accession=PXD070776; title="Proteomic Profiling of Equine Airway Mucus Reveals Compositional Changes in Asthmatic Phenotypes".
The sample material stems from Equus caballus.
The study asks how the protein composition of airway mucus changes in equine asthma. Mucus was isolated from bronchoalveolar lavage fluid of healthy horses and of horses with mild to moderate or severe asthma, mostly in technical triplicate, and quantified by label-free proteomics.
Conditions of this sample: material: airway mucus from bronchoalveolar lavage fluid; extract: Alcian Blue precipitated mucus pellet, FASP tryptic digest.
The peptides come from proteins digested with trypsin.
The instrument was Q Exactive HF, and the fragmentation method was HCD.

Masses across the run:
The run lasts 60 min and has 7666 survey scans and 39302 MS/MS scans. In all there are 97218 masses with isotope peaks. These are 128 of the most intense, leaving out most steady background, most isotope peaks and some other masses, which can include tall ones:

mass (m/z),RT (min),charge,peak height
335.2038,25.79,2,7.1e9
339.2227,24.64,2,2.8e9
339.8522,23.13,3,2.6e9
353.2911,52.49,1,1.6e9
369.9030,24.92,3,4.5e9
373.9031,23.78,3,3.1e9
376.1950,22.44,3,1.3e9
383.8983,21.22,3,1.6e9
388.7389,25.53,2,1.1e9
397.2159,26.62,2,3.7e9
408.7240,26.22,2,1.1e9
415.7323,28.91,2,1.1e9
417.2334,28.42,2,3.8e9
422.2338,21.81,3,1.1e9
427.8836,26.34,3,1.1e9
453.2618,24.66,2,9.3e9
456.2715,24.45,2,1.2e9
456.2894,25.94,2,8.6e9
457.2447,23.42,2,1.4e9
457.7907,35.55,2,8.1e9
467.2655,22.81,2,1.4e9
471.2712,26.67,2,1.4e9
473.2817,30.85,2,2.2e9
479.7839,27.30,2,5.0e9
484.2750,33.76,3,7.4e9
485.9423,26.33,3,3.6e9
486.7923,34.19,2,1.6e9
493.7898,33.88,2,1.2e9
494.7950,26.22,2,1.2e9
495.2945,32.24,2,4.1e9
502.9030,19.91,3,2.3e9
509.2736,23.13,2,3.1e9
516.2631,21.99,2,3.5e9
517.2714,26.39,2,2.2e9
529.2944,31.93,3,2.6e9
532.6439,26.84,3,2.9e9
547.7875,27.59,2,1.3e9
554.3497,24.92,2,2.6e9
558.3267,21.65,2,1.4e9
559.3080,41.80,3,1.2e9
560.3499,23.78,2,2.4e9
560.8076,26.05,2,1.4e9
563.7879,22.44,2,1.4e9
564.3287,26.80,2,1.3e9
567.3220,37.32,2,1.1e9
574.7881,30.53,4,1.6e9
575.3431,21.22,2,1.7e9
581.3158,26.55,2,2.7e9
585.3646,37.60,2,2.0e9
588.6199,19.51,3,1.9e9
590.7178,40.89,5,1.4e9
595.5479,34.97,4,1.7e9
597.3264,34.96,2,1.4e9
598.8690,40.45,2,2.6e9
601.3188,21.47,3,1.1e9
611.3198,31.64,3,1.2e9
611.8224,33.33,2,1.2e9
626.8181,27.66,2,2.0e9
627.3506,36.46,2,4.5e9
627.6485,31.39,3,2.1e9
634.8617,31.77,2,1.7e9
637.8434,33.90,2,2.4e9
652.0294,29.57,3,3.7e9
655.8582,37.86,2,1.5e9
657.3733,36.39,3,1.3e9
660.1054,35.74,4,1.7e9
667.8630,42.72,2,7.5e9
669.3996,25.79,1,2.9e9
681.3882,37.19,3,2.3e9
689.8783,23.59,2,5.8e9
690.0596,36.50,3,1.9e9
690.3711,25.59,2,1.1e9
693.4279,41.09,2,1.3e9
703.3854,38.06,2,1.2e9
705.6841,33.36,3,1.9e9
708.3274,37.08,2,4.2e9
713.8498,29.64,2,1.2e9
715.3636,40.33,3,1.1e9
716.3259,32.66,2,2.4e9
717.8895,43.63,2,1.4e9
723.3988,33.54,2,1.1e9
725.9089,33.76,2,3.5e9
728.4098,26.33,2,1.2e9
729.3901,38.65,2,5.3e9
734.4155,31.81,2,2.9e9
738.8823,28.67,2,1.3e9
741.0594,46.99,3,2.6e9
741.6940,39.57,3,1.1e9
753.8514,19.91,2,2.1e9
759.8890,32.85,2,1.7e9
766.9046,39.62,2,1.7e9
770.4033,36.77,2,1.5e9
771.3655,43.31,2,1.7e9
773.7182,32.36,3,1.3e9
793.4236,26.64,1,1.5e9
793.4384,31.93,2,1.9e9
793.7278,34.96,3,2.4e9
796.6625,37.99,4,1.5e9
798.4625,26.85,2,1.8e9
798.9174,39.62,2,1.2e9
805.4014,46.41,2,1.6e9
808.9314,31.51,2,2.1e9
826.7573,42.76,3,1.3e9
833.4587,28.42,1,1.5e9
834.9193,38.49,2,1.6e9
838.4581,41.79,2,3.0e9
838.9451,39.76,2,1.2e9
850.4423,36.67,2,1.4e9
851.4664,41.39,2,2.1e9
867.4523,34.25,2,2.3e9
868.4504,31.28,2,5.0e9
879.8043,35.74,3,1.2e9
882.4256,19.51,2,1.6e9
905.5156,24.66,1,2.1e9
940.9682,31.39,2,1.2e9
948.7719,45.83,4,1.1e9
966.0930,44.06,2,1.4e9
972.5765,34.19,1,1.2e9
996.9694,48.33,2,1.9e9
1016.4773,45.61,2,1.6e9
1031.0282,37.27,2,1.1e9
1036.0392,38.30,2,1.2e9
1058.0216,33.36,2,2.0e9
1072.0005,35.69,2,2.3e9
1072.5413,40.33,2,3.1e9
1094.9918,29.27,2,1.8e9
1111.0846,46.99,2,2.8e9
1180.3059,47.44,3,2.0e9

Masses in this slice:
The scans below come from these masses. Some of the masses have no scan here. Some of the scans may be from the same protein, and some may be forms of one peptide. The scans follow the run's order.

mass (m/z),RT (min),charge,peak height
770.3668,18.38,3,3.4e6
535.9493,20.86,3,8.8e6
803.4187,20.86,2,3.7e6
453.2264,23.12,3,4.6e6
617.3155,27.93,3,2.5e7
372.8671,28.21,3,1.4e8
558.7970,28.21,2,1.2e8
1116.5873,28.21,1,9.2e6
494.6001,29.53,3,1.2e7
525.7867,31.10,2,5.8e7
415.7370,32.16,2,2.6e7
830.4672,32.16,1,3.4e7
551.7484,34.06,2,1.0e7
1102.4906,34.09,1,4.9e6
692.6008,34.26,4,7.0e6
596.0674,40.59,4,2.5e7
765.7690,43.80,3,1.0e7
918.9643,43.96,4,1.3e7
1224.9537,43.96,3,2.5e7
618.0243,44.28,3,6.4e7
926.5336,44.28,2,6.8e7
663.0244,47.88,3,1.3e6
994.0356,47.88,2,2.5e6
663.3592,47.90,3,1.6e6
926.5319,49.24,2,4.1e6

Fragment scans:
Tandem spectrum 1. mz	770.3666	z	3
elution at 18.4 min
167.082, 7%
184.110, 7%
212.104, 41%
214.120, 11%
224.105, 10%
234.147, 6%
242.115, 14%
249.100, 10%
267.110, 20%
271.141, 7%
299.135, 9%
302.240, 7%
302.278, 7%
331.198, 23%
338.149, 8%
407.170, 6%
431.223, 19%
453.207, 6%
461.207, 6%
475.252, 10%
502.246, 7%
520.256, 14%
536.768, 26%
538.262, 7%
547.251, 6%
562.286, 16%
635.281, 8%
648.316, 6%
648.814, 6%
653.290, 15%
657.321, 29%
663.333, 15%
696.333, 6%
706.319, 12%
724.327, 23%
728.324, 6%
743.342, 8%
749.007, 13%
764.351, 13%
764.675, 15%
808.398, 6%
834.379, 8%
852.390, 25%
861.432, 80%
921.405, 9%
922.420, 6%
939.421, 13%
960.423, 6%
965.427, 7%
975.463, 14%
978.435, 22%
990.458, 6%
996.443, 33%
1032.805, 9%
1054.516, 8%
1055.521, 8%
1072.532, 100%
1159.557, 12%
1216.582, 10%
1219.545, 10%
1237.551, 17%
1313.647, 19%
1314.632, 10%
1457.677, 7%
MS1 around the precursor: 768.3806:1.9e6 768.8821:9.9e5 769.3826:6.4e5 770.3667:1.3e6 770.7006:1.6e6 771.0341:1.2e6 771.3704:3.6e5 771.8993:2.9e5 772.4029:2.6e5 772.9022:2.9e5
Putative IDs:
* EHASIDAQSGPGSPNPTTSGSPSK - very strong, 99%
Assignments: 234.15 = y2+ +SK; 331.20 = y3+ +P; 475.25 = y5+ +GS; 562.29 = y6+ +S; 663.33 = y7+ +T; 861.43 = y9+ +PT; 431.22 = y9++; 975.46 = y10+ +N; 1072.53 = y11+ +P; 536.77 = y11++; 1159.56 = y12+ +S; 1216.58 = y13+ +G; 1313.65 = y14+ +P; 657.32 = y14++; 1457.68 = y16+ +SG; 267.11 = b2+ +EH; 338.15 = b3+ +A; 538.26 = b5+ +SI; 653.29 = b6+ +D; 724.33 = b7+ +A; 852.39 = b8+ +Q; 939.42 = b9+ +S; 996.44 = b10+ +G; 547.25 = b11++ +P; 1237.55 = b13+ +GS; 1054.52 = y11-H2O+; 1055.52 = y11-NH3+; 648.32 = y14-H2O++; 648.81 = y14-NH3++; 249.10 = b2-H2O+; 407.17 = b4-H2O+; 520.26 = b5-H2O+; 635.28 = b6-H2O+; 706.32 = b7-H2O+; 834.38 = b8-H2O+; 921.41 = b9-H2O+; 461.21 = b9-H2O++; 978.44 = b10-H2O+; 1219.55 = b13-H2O+; 696.33 = a7+; 764.35 = p-H2O+++; 764.68 = p-NH3+++; 184.11 = internal PN-CO; 212.10 = internal PN; 224.11 = internal SGP-H2O; 242.12 = internal SGP; 299.14 = internal SPN; 453.21 = internal PGSPN

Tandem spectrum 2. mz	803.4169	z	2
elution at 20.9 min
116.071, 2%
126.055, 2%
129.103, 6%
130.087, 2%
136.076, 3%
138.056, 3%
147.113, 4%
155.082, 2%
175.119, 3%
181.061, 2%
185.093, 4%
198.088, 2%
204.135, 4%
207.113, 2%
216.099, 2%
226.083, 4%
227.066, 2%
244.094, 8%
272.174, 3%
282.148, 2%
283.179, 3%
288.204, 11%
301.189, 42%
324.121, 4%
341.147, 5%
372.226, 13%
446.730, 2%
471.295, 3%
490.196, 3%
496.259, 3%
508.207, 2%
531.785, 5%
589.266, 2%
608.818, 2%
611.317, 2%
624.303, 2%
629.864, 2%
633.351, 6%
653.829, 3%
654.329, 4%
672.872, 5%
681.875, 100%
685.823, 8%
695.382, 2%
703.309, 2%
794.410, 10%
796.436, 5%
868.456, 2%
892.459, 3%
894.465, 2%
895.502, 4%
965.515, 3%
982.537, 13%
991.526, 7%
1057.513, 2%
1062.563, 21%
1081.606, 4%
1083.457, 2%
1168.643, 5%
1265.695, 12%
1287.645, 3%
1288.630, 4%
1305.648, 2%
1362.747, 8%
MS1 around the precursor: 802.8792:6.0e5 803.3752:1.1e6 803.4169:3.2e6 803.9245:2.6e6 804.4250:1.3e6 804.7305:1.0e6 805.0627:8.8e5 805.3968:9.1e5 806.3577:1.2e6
Putative IDs:
* QDPPSVSVTSHVAPGK - very strong, 99%
Assignments: 147.11 = y1+ +K; 204.14 = y2+ +G; 301.19 = y3+ +P; 372.23 = y4+ +A; 471.30 = y5+ +V; 695.38 = y7+ +SH; 796.44 = y8+ +T; 895.50 = y9+ +V; 982.54 = y10+ +S; 1081.61 = y11+ +V; 1168.64 = y12+ +S; 1265.70 = y13+ +P; 633.35 = y13++; 1362.75 = y14+ +P; 681.88 = y14++; 244.09 = b2+ +QD; 341.15 = b3+ +P; 624.30 = b6+ +PSV; 1305.65 = b13+; 129.10 = y1-H2O+; 130.09 = y1-NH3+; 283.18 = y3-H2O+; 965.52 = y10-NH3+; 672.87 = y14-H2O++; 226.08 = b2-H2O+; 227.07 = b2-NH3+; 324.12 = b3-NH3+; 508.21 = b5-NH3+; 1287.65 = b13-H2O+; 1288.63 = b13-NH3+; 216.10 = a2+; 794.41 = p-H2O++; 155.08 = internal PG; 185.09 = internal PS; 282.15 = internal PPS

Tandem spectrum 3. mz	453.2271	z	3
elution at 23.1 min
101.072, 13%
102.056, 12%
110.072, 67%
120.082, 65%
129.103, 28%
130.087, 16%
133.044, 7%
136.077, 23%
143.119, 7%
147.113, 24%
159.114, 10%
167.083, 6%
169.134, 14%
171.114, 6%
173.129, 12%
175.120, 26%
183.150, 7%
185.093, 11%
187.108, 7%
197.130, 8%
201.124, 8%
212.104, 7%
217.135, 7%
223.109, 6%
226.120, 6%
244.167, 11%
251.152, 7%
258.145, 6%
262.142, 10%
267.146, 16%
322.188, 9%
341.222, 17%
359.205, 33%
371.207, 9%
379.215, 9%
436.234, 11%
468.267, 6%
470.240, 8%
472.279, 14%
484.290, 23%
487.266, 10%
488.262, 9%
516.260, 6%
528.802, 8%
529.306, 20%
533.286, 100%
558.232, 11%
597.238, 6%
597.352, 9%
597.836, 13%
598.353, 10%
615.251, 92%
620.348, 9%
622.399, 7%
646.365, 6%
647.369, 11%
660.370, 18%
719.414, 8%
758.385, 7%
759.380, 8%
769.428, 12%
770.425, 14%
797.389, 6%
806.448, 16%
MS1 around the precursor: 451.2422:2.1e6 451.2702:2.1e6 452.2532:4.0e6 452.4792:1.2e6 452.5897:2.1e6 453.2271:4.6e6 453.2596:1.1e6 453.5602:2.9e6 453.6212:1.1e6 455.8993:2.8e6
Putative IDs:
* NRGDDGPLPNFR - very strong, 99%
Assignments: 175.12 = y1+ +R; 322.19 = y2+ +F; 436.23 = y3+ +N; 533.29 = y4+ +P; 267.15 = y4++; 646.37 = y5+ +L; 558.23 = b5+; 615.25 = b6+ +G; 516.26 = y4-NH3+; 597.24 = b6-H2O+; 120.08 = immonium F

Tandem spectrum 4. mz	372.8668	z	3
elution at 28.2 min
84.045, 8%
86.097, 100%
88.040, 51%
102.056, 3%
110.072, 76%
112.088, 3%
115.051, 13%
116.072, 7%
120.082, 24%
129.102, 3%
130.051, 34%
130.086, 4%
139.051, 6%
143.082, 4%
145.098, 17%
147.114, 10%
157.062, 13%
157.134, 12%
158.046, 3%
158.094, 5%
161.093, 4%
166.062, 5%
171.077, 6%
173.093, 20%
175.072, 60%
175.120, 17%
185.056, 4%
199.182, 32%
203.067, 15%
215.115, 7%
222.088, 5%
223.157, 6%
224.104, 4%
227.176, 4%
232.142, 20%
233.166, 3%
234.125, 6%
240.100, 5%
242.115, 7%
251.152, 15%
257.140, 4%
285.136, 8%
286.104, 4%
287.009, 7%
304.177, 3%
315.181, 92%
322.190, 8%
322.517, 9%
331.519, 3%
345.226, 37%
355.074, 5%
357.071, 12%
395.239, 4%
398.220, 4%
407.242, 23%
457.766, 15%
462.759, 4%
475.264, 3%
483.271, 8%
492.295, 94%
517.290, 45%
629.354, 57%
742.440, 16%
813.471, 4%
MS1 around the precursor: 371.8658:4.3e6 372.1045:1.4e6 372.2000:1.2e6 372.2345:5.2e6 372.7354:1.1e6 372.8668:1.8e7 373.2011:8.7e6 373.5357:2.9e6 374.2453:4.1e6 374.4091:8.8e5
Putative IDs:
* DSTALHFLGR - very strong, 99%
Assignments: 175.12 = y1+ +R; 232.14 = y2+ +G; 345.23 = y3+ +L; 492.30 = y4+ +F; 629.35 = y5+ +H; 315.18 = y5++; 742.44 = y6+ +L; 813.47 = y7+ +A; 407.24 = y7++; 457.77 = y8++ +T; 203.07 = b2+ +DS; 158.09 = y1-NH3+; 215.12 = y2-NH3+; 475.26 = y4-NH3+; 185.06 = b2-H2O+; 286.10 = b3-H2O+; 88.04 = a1+; 175.07 = a2+; 145.10 = internal TA-CO; 173.09 = internal TA; 223.16 = internal LH-CO; 251.15 = internal LH; 257.14 = internal HF-CO; 285.14 = internal HF; 322.19 = internal ALH; 398.22 = internal LHF; 86.10 = immonium L/I; 110.07 = immonium H; 112.09 = immonium R-NH3; 120.08 = immonium F

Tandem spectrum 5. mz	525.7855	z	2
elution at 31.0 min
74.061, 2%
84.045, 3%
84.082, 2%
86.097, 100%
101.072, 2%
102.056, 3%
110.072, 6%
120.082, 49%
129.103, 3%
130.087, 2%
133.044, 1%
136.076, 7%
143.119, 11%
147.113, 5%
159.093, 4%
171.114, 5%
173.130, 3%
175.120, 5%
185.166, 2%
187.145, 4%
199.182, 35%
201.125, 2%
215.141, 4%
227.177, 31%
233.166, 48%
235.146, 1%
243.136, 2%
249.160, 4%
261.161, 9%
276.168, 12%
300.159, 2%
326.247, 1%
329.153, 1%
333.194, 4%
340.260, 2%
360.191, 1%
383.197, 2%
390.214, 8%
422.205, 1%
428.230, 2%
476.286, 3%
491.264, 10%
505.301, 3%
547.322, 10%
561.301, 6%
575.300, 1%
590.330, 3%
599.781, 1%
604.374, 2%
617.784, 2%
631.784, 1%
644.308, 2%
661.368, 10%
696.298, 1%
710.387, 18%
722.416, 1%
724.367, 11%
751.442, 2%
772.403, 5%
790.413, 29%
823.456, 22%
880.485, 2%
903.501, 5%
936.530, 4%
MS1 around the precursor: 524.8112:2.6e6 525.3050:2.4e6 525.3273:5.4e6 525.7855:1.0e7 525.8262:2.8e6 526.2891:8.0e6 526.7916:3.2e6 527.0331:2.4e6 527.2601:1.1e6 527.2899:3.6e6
Putative IDs:
* FIEAVTGWK - very strong, 99%
Assignments: 147.11 = y1+ +K; 333.19 = y2+ +W; 390.21 = y3+ +G; 491.26 = y4+ +T; 590.33 = y5+ +V; 790.41 = y7+ +EA; 903.50 = y8+ +I; 261.16 = b2+ +FI; 129.10 = y1-H2O+; 130.09 = y1-NH3+; 772.40 = y7-H2O+; 233.17 = a2+; 143.12 = internal AV-CO; 171.11 = internal AV; 173.13 = internal VT-CO; 201.13 = internal VT; 215.14 = internal IE-CO; 243.14 = internal IE; 300.16 = internal EAV; 74.06 = immonium T; 84.05 = immonium E-H2O; 84.08 = immonium K-NH3; 86.10 = immonium L/I; 102.06 = immonium E; 120.08 = immonium F; 159.09 = immonium W

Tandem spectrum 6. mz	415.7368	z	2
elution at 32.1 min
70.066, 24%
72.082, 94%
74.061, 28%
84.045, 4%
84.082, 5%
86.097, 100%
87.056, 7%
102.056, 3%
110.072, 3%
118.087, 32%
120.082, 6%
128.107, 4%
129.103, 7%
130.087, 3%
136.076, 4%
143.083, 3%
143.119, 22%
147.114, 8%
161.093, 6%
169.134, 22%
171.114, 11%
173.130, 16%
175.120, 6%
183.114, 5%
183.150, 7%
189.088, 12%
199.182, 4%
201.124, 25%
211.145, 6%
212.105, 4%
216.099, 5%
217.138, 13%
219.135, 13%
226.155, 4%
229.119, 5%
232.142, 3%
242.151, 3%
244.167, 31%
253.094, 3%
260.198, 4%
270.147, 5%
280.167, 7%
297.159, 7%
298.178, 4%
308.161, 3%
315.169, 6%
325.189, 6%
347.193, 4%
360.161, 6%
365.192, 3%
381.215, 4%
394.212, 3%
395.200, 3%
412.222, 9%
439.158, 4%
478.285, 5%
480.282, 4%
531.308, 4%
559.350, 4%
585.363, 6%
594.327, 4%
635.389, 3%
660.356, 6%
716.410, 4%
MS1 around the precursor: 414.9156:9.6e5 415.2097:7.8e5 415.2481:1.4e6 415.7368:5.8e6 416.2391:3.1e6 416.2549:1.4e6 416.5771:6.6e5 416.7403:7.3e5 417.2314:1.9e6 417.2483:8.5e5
Putative IDs:
* VTNPLSTV - strong, 95%
Assignments: 118.09 = y1+ +V; 219.14 = y2+ +T; 201.12 = b2+ +VT; 315.17 = b3+ +N; 412.22 = b4+ +P; 183.11 = b2-H2O+; 297.16 = b3-H2O+; 394.21 = b4-H2O+; 594.33 = b6-H2O+; 173.13 = a2+; 161.09 = internal ST-CO; 183.15 = internal PL-CO; 189.09 = internal ST; 211.15 = internal PL; 212.11 = internal NP; 216.10 = internal TN; 280.17 = internal PLS-H2O; 298.18 = internal PLS; 325.19 = internal NPL; 70.07 = immonium P; 72.08 = immonium V; 74.06 = immonium T; 86.10 = immonium L/I; 87.06 = immonium N

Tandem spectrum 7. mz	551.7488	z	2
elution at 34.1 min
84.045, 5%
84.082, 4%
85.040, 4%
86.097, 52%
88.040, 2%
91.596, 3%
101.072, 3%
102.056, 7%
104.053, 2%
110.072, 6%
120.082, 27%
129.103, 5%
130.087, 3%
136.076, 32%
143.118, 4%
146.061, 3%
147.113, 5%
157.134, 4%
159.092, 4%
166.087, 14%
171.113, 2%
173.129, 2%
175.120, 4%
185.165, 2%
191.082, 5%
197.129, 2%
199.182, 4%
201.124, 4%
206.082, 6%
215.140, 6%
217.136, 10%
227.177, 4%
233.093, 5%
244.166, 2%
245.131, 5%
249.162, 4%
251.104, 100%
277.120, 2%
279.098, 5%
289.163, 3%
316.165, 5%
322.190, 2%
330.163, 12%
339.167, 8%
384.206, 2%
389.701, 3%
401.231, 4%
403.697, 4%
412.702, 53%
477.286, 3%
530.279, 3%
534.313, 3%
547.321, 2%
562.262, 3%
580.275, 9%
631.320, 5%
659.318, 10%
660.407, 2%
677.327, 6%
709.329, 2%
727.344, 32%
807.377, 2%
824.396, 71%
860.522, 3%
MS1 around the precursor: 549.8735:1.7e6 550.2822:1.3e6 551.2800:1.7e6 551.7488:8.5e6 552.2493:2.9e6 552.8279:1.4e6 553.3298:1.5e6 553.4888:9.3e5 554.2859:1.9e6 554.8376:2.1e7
Putative IDs:
* DYPFREEF - strong, 90%
Assignments: 166.09 = y1+ +F; 580.28 = y4+ +REE; 727.34 = y5+ +F; 824.40 = y6+ +P; 412.70 = y6++; 279.10 = b2+ +DY; 277.12 = y2-H2O+; 562.26 = y4-H2O+; 709.33 = y5-H2O+; 807.38 = y6-NH3+; 403.70 = y6-H2O++; 88.04 = a1+; 251.10 = a2+; 217.14 = internal PF-CO; 245.13 = internal PF; 401.23 = internal PFR; 659.32 = internal PFREE; 84.05 = immonium E-H2O; 102.06 = immonium E; 120.08 = immonium F; 136.08 = immonium Y

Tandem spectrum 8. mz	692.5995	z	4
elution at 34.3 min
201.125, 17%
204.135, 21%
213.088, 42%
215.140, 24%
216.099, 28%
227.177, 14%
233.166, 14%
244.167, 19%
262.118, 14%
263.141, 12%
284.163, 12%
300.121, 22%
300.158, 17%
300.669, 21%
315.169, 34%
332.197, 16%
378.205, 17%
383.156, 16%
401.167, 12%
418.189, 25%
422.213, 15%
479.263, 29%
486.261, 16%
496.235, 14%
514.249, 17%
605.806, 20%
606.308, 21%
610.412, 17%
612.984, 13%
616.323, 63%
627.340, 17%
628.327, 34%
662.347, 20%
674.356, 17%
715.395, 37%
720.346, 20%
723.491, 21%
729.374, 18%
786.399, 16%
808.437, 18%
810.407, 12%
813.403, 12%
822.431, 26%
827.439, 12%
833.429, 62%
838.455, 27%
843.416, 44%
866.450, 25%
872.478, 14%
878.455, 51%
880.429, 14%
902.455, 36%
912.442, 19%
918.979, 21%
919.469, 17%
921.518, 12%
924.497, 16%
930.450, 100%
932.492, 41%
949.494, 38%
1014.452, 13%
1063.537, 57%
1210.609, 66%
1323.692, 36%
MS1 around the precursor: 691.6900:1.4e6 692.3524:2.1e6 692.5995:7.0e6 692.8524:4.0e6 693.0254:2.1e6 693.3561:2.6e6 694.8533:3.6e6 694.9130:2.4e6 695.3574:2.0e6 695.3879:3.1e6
Putative IDs:
* M[Oxidation]NRPLTGGSPDSTLLFNAYVHFQGK picked at isotope +1 - very strong, 99%
Assignments: 204.14 = y2+ +GK; 332.20 = y3+ +Q; 479.26 = y4+ +F; 616.32 = y5+ +H; 715.40 = y6+ +V; 878.46 = y7+ +Y; 949.49 = y8+ +A; 1063.54 = y9+ +N; 1210.61 = y10+ +F; 605.81 = y10++; 1323.69 = y11+ +L; 662.35 = y11++; 918.98 = y16++; 612.98 = y16+++; 418.19 = b3+ +M[Oxidation]NR; 628.33 = b5+ +PL; 729.37 = b6+ +T; 786.40 = b7+ +G; 843.42 = b8+ +G; 422.21 = b8++; 930.45 = b9+ +S; 315.17 = y3-NH3+; 401.17 = b3-NH3+; 866.45 = b9-CH4SO+; 912.44 = b9-H2O+; 902.46 = a9+; 213.09 = internal PD; 215.14 = internal LT; 216.10 = internal TGG; 227.18 = internal LL; 262.12 = internal FN; 263.14 = internal YV; 300.12 = internal SPD; 514.25 = internal PDSTL; 627.34 = internal PDSTLL; 606.31 = y10++ isotope

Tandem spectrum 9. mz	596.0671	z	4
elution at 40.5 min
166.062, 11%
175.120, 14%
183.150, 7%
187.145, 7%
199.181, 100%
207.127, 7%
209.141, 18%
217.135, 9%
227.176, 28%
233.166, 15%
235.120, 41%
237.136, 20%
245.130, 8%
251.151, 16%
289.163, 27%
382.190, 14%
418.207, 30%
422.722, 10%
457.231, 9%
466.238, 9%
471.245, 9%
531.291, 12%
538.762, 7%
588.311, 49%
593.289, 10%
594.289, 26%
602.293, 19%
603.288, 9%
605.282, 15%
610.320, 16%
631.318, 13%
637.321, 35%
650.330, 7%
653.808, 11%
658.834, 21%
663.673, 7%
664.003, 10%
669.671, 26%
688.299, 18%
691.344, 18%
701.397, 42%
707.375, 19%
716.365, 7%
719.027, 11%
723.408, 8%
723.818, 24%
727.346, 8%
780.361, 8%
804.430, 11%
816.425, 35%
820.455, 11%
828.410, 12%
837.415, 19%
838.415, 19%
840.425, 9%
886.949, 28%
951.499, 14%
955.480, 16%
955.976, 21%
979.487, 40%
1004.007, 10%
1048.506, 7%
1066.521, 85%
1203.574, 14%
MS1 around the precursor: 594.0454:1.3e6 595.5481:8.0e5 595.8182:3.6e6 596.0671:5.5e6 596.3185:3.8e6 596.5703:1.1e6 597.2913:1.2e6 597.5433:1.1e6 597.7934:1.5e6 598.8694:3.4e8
Putative IDs: none found

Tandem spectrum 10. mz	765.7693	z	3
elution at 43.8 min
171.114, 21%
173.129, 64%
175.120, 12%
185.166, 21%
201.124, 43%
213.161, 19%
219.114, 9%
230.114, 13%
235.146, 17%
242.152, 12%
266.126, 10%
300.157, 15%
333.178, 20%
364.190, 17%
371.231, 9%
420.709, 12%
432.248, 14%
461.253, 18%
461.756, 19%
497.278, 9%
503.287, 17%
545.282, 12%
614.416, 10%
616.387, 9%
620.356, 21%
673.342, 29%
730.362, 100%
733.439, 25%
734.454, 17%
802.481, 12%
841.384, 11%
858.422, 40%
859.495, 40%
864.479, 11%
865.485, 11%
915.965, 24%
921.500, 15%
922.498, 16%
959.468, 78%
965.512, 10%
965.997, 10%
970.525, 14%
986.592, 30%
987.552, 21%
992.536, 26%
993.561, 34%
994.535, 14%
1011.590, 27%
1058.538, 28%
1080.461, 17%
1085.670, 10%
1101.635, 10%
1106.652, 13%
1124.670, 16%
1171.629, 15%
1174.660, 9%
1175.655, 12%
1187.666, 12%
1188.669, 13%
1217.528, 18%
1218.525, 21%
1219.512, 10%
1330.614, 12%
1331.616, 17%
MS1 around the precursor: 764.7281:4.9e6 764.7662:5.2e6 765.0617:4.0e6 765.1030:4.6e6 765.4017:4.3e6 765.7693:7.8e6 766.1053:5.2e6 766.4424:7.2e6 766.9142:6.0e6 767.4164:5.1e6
Putative IDs:
* VLSALQTIQGLLVTQGGANGQAR - very strong, 99%
Assignments: 175.12 = y1+ +R; 545.28 = y5+; 673.34 = y7+ +GA; 730.36 = y8+ +G; 858.42 = y9+ +Q; 959.47 = y10+ +T; 1058.54 = y11+ +V; 1171.63 = y12+ +L; 213.16 = b2+ +VL; 371.23 = b4+ +SA; 1011.59 = b10+; 1124.67 = b11+ +L; 185.17 = a2+
Looks chimeric with: HQILQLMGALSLQGSVLAVGEK (3+), giving 266.13 = b2+; 333.18 = y3+; 432.25 = y4+; 503.29 = y5+; 620.36 = b5+; 733.44 = b6+; 859.50 = y9+; 864.48 = b7+; 921.50 = b8+; 987.55 = y10+; 992.54 = b9+; 1187.67 = y12+

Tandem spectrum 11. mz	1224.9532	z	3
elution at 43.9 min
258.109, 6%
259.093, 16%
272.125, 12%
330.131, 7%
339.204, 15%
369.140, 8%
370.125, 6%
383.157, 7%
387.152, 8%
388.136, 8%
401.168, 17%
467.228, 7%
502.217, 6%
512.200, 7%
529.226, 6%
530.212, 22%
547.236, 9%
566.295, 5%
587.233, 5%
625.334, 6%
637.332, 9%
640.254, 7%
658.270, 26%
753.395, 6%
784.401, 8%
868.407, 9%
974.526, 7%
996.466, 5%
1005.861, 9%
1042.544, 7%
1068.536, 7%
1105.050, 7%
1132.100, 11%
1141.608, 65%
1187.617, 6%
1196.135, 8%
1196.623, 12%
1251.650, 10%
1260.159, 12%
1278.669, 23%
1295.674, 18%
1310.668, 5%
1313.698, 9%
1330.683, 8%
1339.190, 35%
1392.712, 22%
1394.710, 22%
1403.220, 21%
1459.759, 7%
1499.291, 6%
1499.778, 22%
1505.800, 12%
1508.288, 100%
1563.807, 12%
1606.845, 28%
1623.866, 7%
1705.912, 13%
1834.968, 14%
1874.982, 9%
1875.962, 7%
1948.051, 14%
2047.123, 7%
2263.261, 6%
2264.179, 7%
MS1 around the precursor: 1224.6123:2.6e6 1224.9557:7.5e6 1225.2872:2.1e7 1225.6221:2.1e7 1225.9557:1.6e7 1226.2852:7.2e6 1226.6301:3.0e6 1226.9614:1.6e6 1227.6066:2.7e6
Putative IDs:
* AAEEEQPIQSAQQSEVLEVTLNHPFLFAVYER - very strong, 99%
Assignments: 467.23 = y3+ +YER; 566.30 = y4+ +V; 637.33 = y5+ +A; 784.40 = y6+ +F; 1141.61 = y9+ +PFL; 1278.67 = y10+ +H; 1392.71 = y11+ +N; 1505.80 = y12+ +L; 753.40 = y12++; 1606.85 = y13+ +T; 1705.91 = y14+ +V; 1834.97 = y15+ +E; 1948.05 = y16+ +L; 974.53 = y16++; 2047.12 = y17+ +V; 1132.10 = y19++ +SE; 1196.14 = y20++ +Q; 1260.16 = y21++ +Q; 1295.67 = y22++ +A; 1339.19 = y23++ +S; 1403.22 = y24++ +Q; 1459.76 = y25++ +I; 1508.29 = y26++ +P; 272.13 = b3+ +AAE; 401.17 = b4+ +E; 530.21 = b5+ +E; 658.27 = b6+ +Q; 868.41 = b8+ +PI; 996.47 = b9+ +Q; 1187.62 = y20-NH3++; 1251.65 = y21-NH3++; 1330.68 = y23-NH3++; 1394.71 = y24-NH3++; 1499.29 = y26-H2O++; 1499.78 = y26-NH3++; 1563.81 = y27-NH3++; 383.16 = b4-H2O+; 512.20 = b5-H2O+; 640.25 = b6-H2O+; 502.22 = a5+; 258.11 = internal EQ; 259.09 = internal EE; 330.13 = internal AEE; 339.20 = internal QPI; 369.14 = internal EEQ-H2O; 370.13 = internal EEE-H2O; 387.15 = internal EEQ; 388.14 = internal EEE; 625.33 = internal PIQSAQ

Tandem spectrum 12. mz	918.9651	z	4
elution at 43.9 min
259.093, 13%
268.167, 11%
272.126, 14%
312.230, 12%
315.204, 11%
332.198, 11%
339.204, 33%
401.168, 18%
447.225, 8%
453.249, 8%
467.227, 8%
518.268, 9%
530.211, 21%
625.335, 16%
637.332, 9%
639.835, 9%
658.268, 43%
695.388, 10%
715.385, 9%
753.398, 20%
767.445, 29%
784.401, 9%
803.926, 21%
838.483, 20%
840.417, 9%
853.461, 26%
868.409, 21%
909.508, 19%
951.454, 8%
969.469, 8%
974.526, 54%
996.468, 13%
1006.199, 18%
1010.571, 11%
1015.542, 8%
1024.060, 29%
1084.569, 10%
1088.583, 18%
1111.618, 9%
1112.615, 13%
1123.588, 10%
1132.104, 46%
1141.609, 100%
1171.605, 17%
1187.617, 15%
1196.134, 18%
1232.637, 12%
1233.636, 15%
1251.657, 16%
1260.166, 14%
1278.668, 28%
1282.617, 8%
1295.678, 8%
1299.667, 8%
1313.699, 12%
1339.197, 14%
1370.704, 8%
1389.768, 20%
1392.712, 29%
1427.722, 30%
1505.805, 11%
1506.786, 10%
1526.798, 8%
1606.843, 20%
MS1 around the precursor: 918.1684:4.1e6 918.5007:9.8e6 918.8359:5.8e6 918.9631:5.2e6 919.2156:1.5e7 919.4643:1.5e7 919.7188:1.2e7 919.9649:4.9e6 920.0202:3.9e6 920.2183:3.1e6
The same neutral mass as scan 11, at another charge and at about the same time. Shared peaks include that scan's y12++, y13+, y16++, y19++, y20++, y21++, y22++ and y23++.
Putative IDs:
* AAEEEQPIQSAQQSEVLEVTLNHPFLFAVYER - very strong, 99%
Assignments: 467.23 = y3+ +YER; 637.33 = y5+ +AV; 784.40 = y6+ +F; 1141.61 = y9+ +PFL; 1278.67 = y10+ +H; 639.84 = y10++; 1392.71 = y11+ +N; 1505.81 = y12+ +L; 753.40 = y12++; 1606.84 = y13+ +T; 803.93 = y13++; 853.46 = y14++ +V; 974.53 = y16++ +LE; 1024.06 = y17++ +V; 1088.58 = y18++ +E; 1132.10 = y19++ +S; 1196.13 = y20++ +Q; 1260.17 = y21++ +Q; 1295.68 = y22++ +A; 1339.20 = y23++ +S; 272.13 = b3+ +AAE; 401.17 = b4+ +E; 530.21 = b5+ +E; 658.27 = b6+ +Q; 868.41 = b8+ +PI; 996.47 = b9+ +Q; 1123.59 = y9-H2O+; 1015.54 = y17-NH3++; 1187.62 = y20-NH3++; 840.42 = a8+; 259.09 = internal EE; 339.20 = internal QPI; 625.34 = internal PIQSAQ
Looks chimeric with: AFLADPSAFVAAAPVAAATTAAPAAAAAPAK (3+), giving 315.20 = y3+; 332.20 = b3+; 767.45 = y9+; 838.48 = y10+; 1010.57 = y12+; 1111.62 = y13+; 1232.64 = b13+

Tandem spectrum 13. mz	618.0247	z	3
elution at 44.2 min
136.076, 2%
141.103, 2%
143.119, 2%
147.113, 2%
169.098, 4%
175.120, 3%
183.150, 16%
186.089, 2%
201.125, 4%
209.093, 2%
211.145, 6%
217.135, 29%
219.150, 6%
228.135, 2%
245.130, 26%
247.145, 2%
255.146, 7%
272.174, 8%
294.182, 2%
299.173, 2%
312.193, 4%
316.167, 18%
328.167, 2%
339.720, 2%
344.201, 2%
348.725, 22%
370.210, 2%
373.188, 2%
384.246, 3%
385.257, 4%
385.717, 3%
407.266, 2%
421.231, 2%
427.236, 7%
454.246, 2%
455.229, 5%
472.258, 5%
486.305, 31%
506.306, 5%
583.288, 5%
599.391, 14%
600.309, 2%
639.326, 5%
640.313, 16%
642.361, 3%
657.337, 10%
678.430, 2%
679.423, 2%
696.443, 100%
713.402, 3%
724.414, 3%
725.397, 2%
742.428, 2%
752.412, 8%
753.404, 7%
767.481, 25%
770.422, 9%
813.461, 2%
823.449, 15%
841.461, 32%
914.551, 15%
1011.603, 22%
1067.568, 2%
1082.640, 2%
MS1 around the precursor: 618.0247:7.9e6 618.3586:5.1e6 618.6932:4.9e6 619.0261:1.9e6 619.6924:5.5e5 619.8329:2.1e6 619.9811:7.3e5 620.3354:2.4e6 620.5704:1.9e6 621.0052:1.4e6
Putative IDs:
* QPFVQGLAPFAPITLPR - very strong, 99%
Assignments: 175.12 = y1+ +R; 272.17 = y2+ +P; 385.26 = y3+ +L; 486.31 = y4+ +T; 599.39 = y5+ +I; 696.44 = y6+ +P; 348.73 = y6++; 767.48 = y7+ +A; 384.25 = y7++; 914.55 = y8+ +F; 1011.60 = y9+ +P; 506.31 = y9++; 1082.64 = y10+ +A; 373.19 = b3+ +QPF; 472.26 = b4+ +V; 657.34 = b6+ +QG; 770.42 = b7+ +L; 841.46 = b8+ +A; 255.15 = y2-NH3+; 678.43 = y6-H2O+; 679.42 = y6-NH3+; 339.72 = y6-H2O++; 209.09 = b2-NH3+; 454.25 = b4-H2O+; 455.23 = b4-NH3+; 583.29 = b5-NH3+; 639.33 = b6-H2O+; 640.31 = b6-NH3+; 752.41 = b7-H2O+; 823.45 = b8-H2O+; 1067.57 = b10-H2O+; 742.43 = a7+; 813.46 = a8+; 141.10 = internal AP-CO; 169.10 = internal AP; 183.15 = internal PI-CO; 186.09 = internal QG; 211.15 = internal PI; 217.14 = internal PF-CO; 219.15 = internal FV-CO; 228.14 = internal VQ; 245.13 = internal PF; 247.15 = internal FV; 294.18 = internal PIT-H2O; 299.17 = internal QGL; 312.19 = internal PIT; 316.17 = internal APF; 344.20 = internal PFV; 370.21 = internal QGLA; 642.36 = internal PFVQGL

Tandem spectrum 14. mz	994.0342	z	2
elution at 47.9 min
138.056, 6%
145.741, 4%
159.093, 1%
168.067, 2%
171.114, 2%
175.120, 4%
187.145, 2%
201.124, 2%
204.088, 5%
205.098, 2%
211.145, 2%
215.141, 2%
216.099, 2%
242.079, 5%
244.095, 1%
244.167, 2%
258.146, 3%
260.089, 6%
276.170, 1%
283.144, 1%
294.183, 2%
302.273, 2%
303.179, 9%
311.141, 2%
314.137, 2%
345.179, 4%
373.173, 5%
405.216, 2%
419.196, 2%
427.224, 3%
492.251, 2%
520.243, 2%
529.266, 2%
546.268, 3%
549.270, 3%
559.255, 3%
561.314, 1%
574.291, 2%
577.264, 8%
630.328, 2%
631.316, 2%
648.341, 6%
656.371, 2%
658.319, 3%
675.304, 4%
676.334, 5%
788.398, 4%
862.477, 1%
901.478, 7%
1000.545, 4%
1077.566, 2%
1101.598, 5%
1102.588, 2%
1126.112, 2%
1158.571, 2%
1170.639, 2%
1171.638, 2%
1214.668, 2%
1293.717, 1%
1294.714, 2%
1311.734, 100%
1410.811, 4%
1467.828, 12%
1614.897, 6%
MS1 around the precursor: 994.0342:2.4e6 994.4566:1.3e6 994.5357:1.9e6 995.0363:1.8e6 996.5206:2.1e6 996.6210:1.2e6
Putative IDs:
* DSGLFGVPLTVLLEQDQR - very strong, 99%
Assignments: 175.12 = y1+ +R; 303.18 = y2+ +Q; 546.27 = y4+ +QD; 675.30 = y5+ +E; 788.40 = y6+ +L; 901.48 = y7+ +L; 1000.55 = y8+ +V; 1101.60 = y9+ +T; 1214.67 = y10+ +L; 1311.73 = y11+ +P; 656.37 = y11++; 1410.81 = y12+ +V; 1467.83 = y13+ +G; 1614.90 = y14+ +F; 260.09 = b3+ +DSG; 373.17 = b4+ +L; 520.24 = b5+ +F; 577.26 = b6+ +G; 676.33 = b7+ +V; 1293.72 = y11-H2O+; 1294.71 = y11-NH3+; 242.08 = b3-H2O+; 559.26 = b6-H2O+; 658.32 = b7-H2O+; 345.18 = a4+; 492.25 = a5+; 549.27 = a6+; 648.34 = a7+; 171.11 = internal GL; 187.15 = internal LT-CO; 201.12 = internal TV; 205.10 = internal FG; 211.15 = internal PL; 215.14 = internal LT; 216.10 = internal QD-CO; 244.10 = internal QD; 258.15 = internal SGL; 405.22 = internal SGLF

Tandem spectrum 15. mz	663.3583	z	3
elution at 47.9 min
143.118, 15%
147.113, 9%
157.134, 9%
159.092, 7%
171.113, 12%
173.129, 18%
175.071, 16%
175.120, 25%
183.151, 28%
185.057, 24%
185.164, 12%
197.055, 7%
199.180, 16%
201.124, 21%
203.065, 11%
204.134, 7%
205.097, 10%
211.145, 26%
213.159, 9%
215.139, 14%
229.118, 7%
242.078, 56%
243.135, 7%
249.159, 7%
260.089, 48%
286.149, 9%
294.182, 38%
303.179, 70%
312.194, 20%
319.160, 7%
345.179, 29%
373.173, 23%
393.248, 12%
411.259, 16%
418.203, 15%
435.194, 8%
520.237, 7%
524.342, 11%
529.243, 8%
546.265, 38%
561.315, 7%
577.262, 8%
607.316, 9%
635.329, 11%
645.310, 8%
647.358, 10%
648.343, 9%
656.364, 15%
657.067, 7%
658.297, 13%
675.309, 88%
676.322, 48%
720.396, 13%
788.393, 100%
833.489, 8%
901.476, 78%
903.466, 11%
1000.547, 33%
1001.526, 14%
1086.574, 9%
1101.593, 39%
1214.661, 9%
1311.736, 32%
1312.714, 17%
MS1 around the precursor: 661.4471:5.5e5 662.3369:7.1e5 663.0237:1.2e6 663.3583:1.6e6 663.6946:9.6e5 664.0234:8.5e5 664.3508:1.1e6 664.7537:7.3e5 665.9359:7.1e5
Putative IDs:
* DSGLFGVPLTVLLEQDQR picked at isotope +1 - very strong, 99%
Assignments: 175.12 = y1+ +R; 303.18 = y2+ +Q; 418.20 = y3+ +D; 546.27 = y4+ +Q; 675.31 = y5+ +E; 788.39 = y6+ +L; 901.48 = y7+ +L; 1000.55 = y8+ +V; 1101.59 = y9+ +T; 1214.66 = y10+ +L; 1311.74 = y11+ +P; 656.36 = y11++; 203.07 = b2+ +DS; 260.09 = b3+ +G; 373.17 = b4+ +L; 520.24 = b5+ +F; 577.26 = b6+ +G; 676.32 = b7+ +V; 1086.57 = b11+; 286.15 = y2-NH3+; 529.24 = y4-NH3+; 647.36 = y11-H2O++; 185.06 = b2-H2O+; 242.08 = b3-H2O+; 175.07 = a2+; 345.18 = a4+; 143.12 = internal GL-CO; 171.11 = internal GL; 173.13 = internal TV-CO; 183.15 = internal PL-CO; 185.16 = internal VL-CO; 201.12 = internal TV; 205.10 = internal FG; 211.15 = internal PL; 213.16 = internal VL; 215.14 = internal LT; 243.14 = internal LE; 294.18 = internal PLT-H2O; 312.19 = internal PLT; 411.26 = internal VPLT; 524.34 = internal PLTVL

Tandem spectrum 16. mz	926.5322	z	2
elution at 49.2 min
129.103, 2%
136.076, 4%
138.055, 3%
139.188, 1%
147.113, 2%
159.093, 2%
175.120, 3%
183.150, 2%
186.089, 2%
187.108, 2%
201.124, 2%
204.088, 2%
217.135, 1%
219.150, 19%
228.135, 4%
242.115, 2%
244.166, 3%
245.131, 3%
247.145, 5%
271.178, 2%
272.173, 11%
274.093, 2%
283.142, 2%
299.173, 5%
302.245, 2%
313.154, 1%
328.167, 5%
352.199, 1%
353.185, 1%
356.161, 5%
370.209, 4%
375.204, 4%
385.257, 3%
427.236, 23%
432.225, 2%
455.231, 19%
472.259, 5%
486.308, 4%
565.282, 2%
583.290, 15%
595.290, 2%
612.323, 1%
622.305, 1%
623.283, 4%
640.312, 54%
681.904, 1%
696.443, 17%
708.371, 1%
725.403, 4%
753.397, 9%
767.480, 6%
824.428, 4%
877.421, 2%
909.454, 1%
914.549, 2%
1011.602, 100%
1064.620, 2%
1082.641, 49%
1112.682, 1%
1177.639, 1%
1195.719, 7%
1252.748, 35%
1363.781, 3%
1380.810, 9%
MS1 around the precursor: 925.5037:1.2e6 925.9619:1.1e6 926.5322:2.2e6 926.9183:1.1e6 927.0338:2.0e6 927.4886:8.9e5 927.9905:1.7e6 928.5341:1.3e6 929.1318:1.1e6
The same neutral mass as scan 13, in a different charge state, but 5 min later. Recurring here: scan 13's y2+, y3+, y4+, y6+, y7+, y8+, y9+ and y10+.
Putative IDs:
* QPFVQGLAPFAPITLPR - very strong, 99%
Assignments: 175.12 = y1+ +R; 272.17 = y2+ +P; 385.26 = y3+ +L; 486.31 = y4+ +T; 696.44 = y6+ +PI; 767.48 = y7+ +A; 914.55 = y8+ +F; 1011.60 = y9+ +P; 1082.64 = y10+ +A; 1195.72 = y11+ +L; 1252.75 = y12+ +G; 1380.81 = y13+ +Q; 472.26 = b4+; 1363.78 = y13-NH3+; 681.90 = y13-H2O++; 356.16 = b3-NH3+; 455.23 = b4-NH3+; 583.29 = b5-NH3+; 640.31 = b6-NH3+; 753.40 = b7-NH3+; 824.43 = b8-NH3+; 186.09 = internal QG; 217.14 = internal PF-CO; 219.15 = internal FV-CO; 228.14 = internal VQ; 245.13 = internal PF; 247.15 = internal FV; 299.17 = internal QGL; 370.21 = internal QGLA; 375.20 = internal FVQ; 432.23 = internal FVQG

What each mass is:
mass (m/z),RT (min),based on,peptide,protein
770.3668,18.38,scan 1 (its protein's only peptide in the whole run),EHASIDAQSGPGSPNPTTSGSPSK,SIRT2 (rests on one peptide)
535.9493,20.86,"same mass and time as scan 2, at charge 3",QDPPSVSVTSHVAPGK,AZGP1
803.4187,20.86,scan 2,QDPPSVSVTSHVAPGK,AZGP1
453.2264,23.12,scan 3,NRGDDGPLPNFR,ARHGAP18
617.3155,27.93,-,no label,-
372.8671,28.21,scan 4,DSTALHFLGR,AGT
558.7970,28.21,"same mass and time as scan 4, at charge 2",DSTALHFLGR,AGT
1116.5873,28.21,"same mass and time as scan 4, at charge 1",DSTALHFLGR,AGT
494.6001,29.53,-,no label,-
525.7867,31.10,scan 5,FIEAVTGWK,AGT
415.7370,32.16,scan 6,VTNPLSTV,AGT
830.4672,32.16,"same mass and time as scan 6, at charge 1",VTNPLSTV,AGT
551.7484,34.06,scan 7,DYPFREEF,AKR1B1
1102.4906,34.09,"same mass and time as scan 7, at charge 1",DYPFREEF,AKR1B1
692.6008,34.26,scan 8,M[Oxidation]NRPLTGGSPDSTLLFNAYVHFQGK picked at isotope +1,AGT
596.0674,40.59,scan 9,no label,-
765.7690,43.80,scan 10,VLSALQTIQGLLVTQGGANGQAR,AGT
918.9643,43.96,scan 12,AAEEEQPIQSAQQSEVLEVTLNHPFLFAVYER,AGT
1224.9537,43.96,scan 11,AAEEEQPIQSAQQSEVLEVTLNHPFLFAVYER,AGT
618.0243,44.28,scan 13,QPFVQGLAPFAPITLPR,AGT
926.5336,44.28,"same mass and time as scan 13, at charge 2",QPFVQGLAPFAPITLPR,AGT
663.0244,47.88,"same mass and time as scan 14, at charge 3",DSGLFGVPLTVLLEQDQR,ARHGAP18
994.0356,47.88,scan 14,DSGLFGVPLTVLLEQDQR,ARHGAP18
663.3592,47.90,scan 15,DSGLFGVPLTVLLEQDQR picked at isotope +1,ARHGAP18
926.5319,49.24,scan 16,QPFVQGLAPFAPITLPR,AGT

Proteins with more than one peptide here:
- Scans 3, 14 and 15: 2 peptides of Rho GTPase-activating protein 18 (ARHGAP18, A0A3Q2HTR2). These scans cover residues 255-266 and 319-336 of its 664 residues.
- Scans 4, 5, 6, 8, 10, 11, 12, 13 and 16: 7 peptides of Angiotensinogen (AGT, F6W4R2). These scans cover residues 195-217, 236-252, 270-303 and 450-499 of its 499 residues.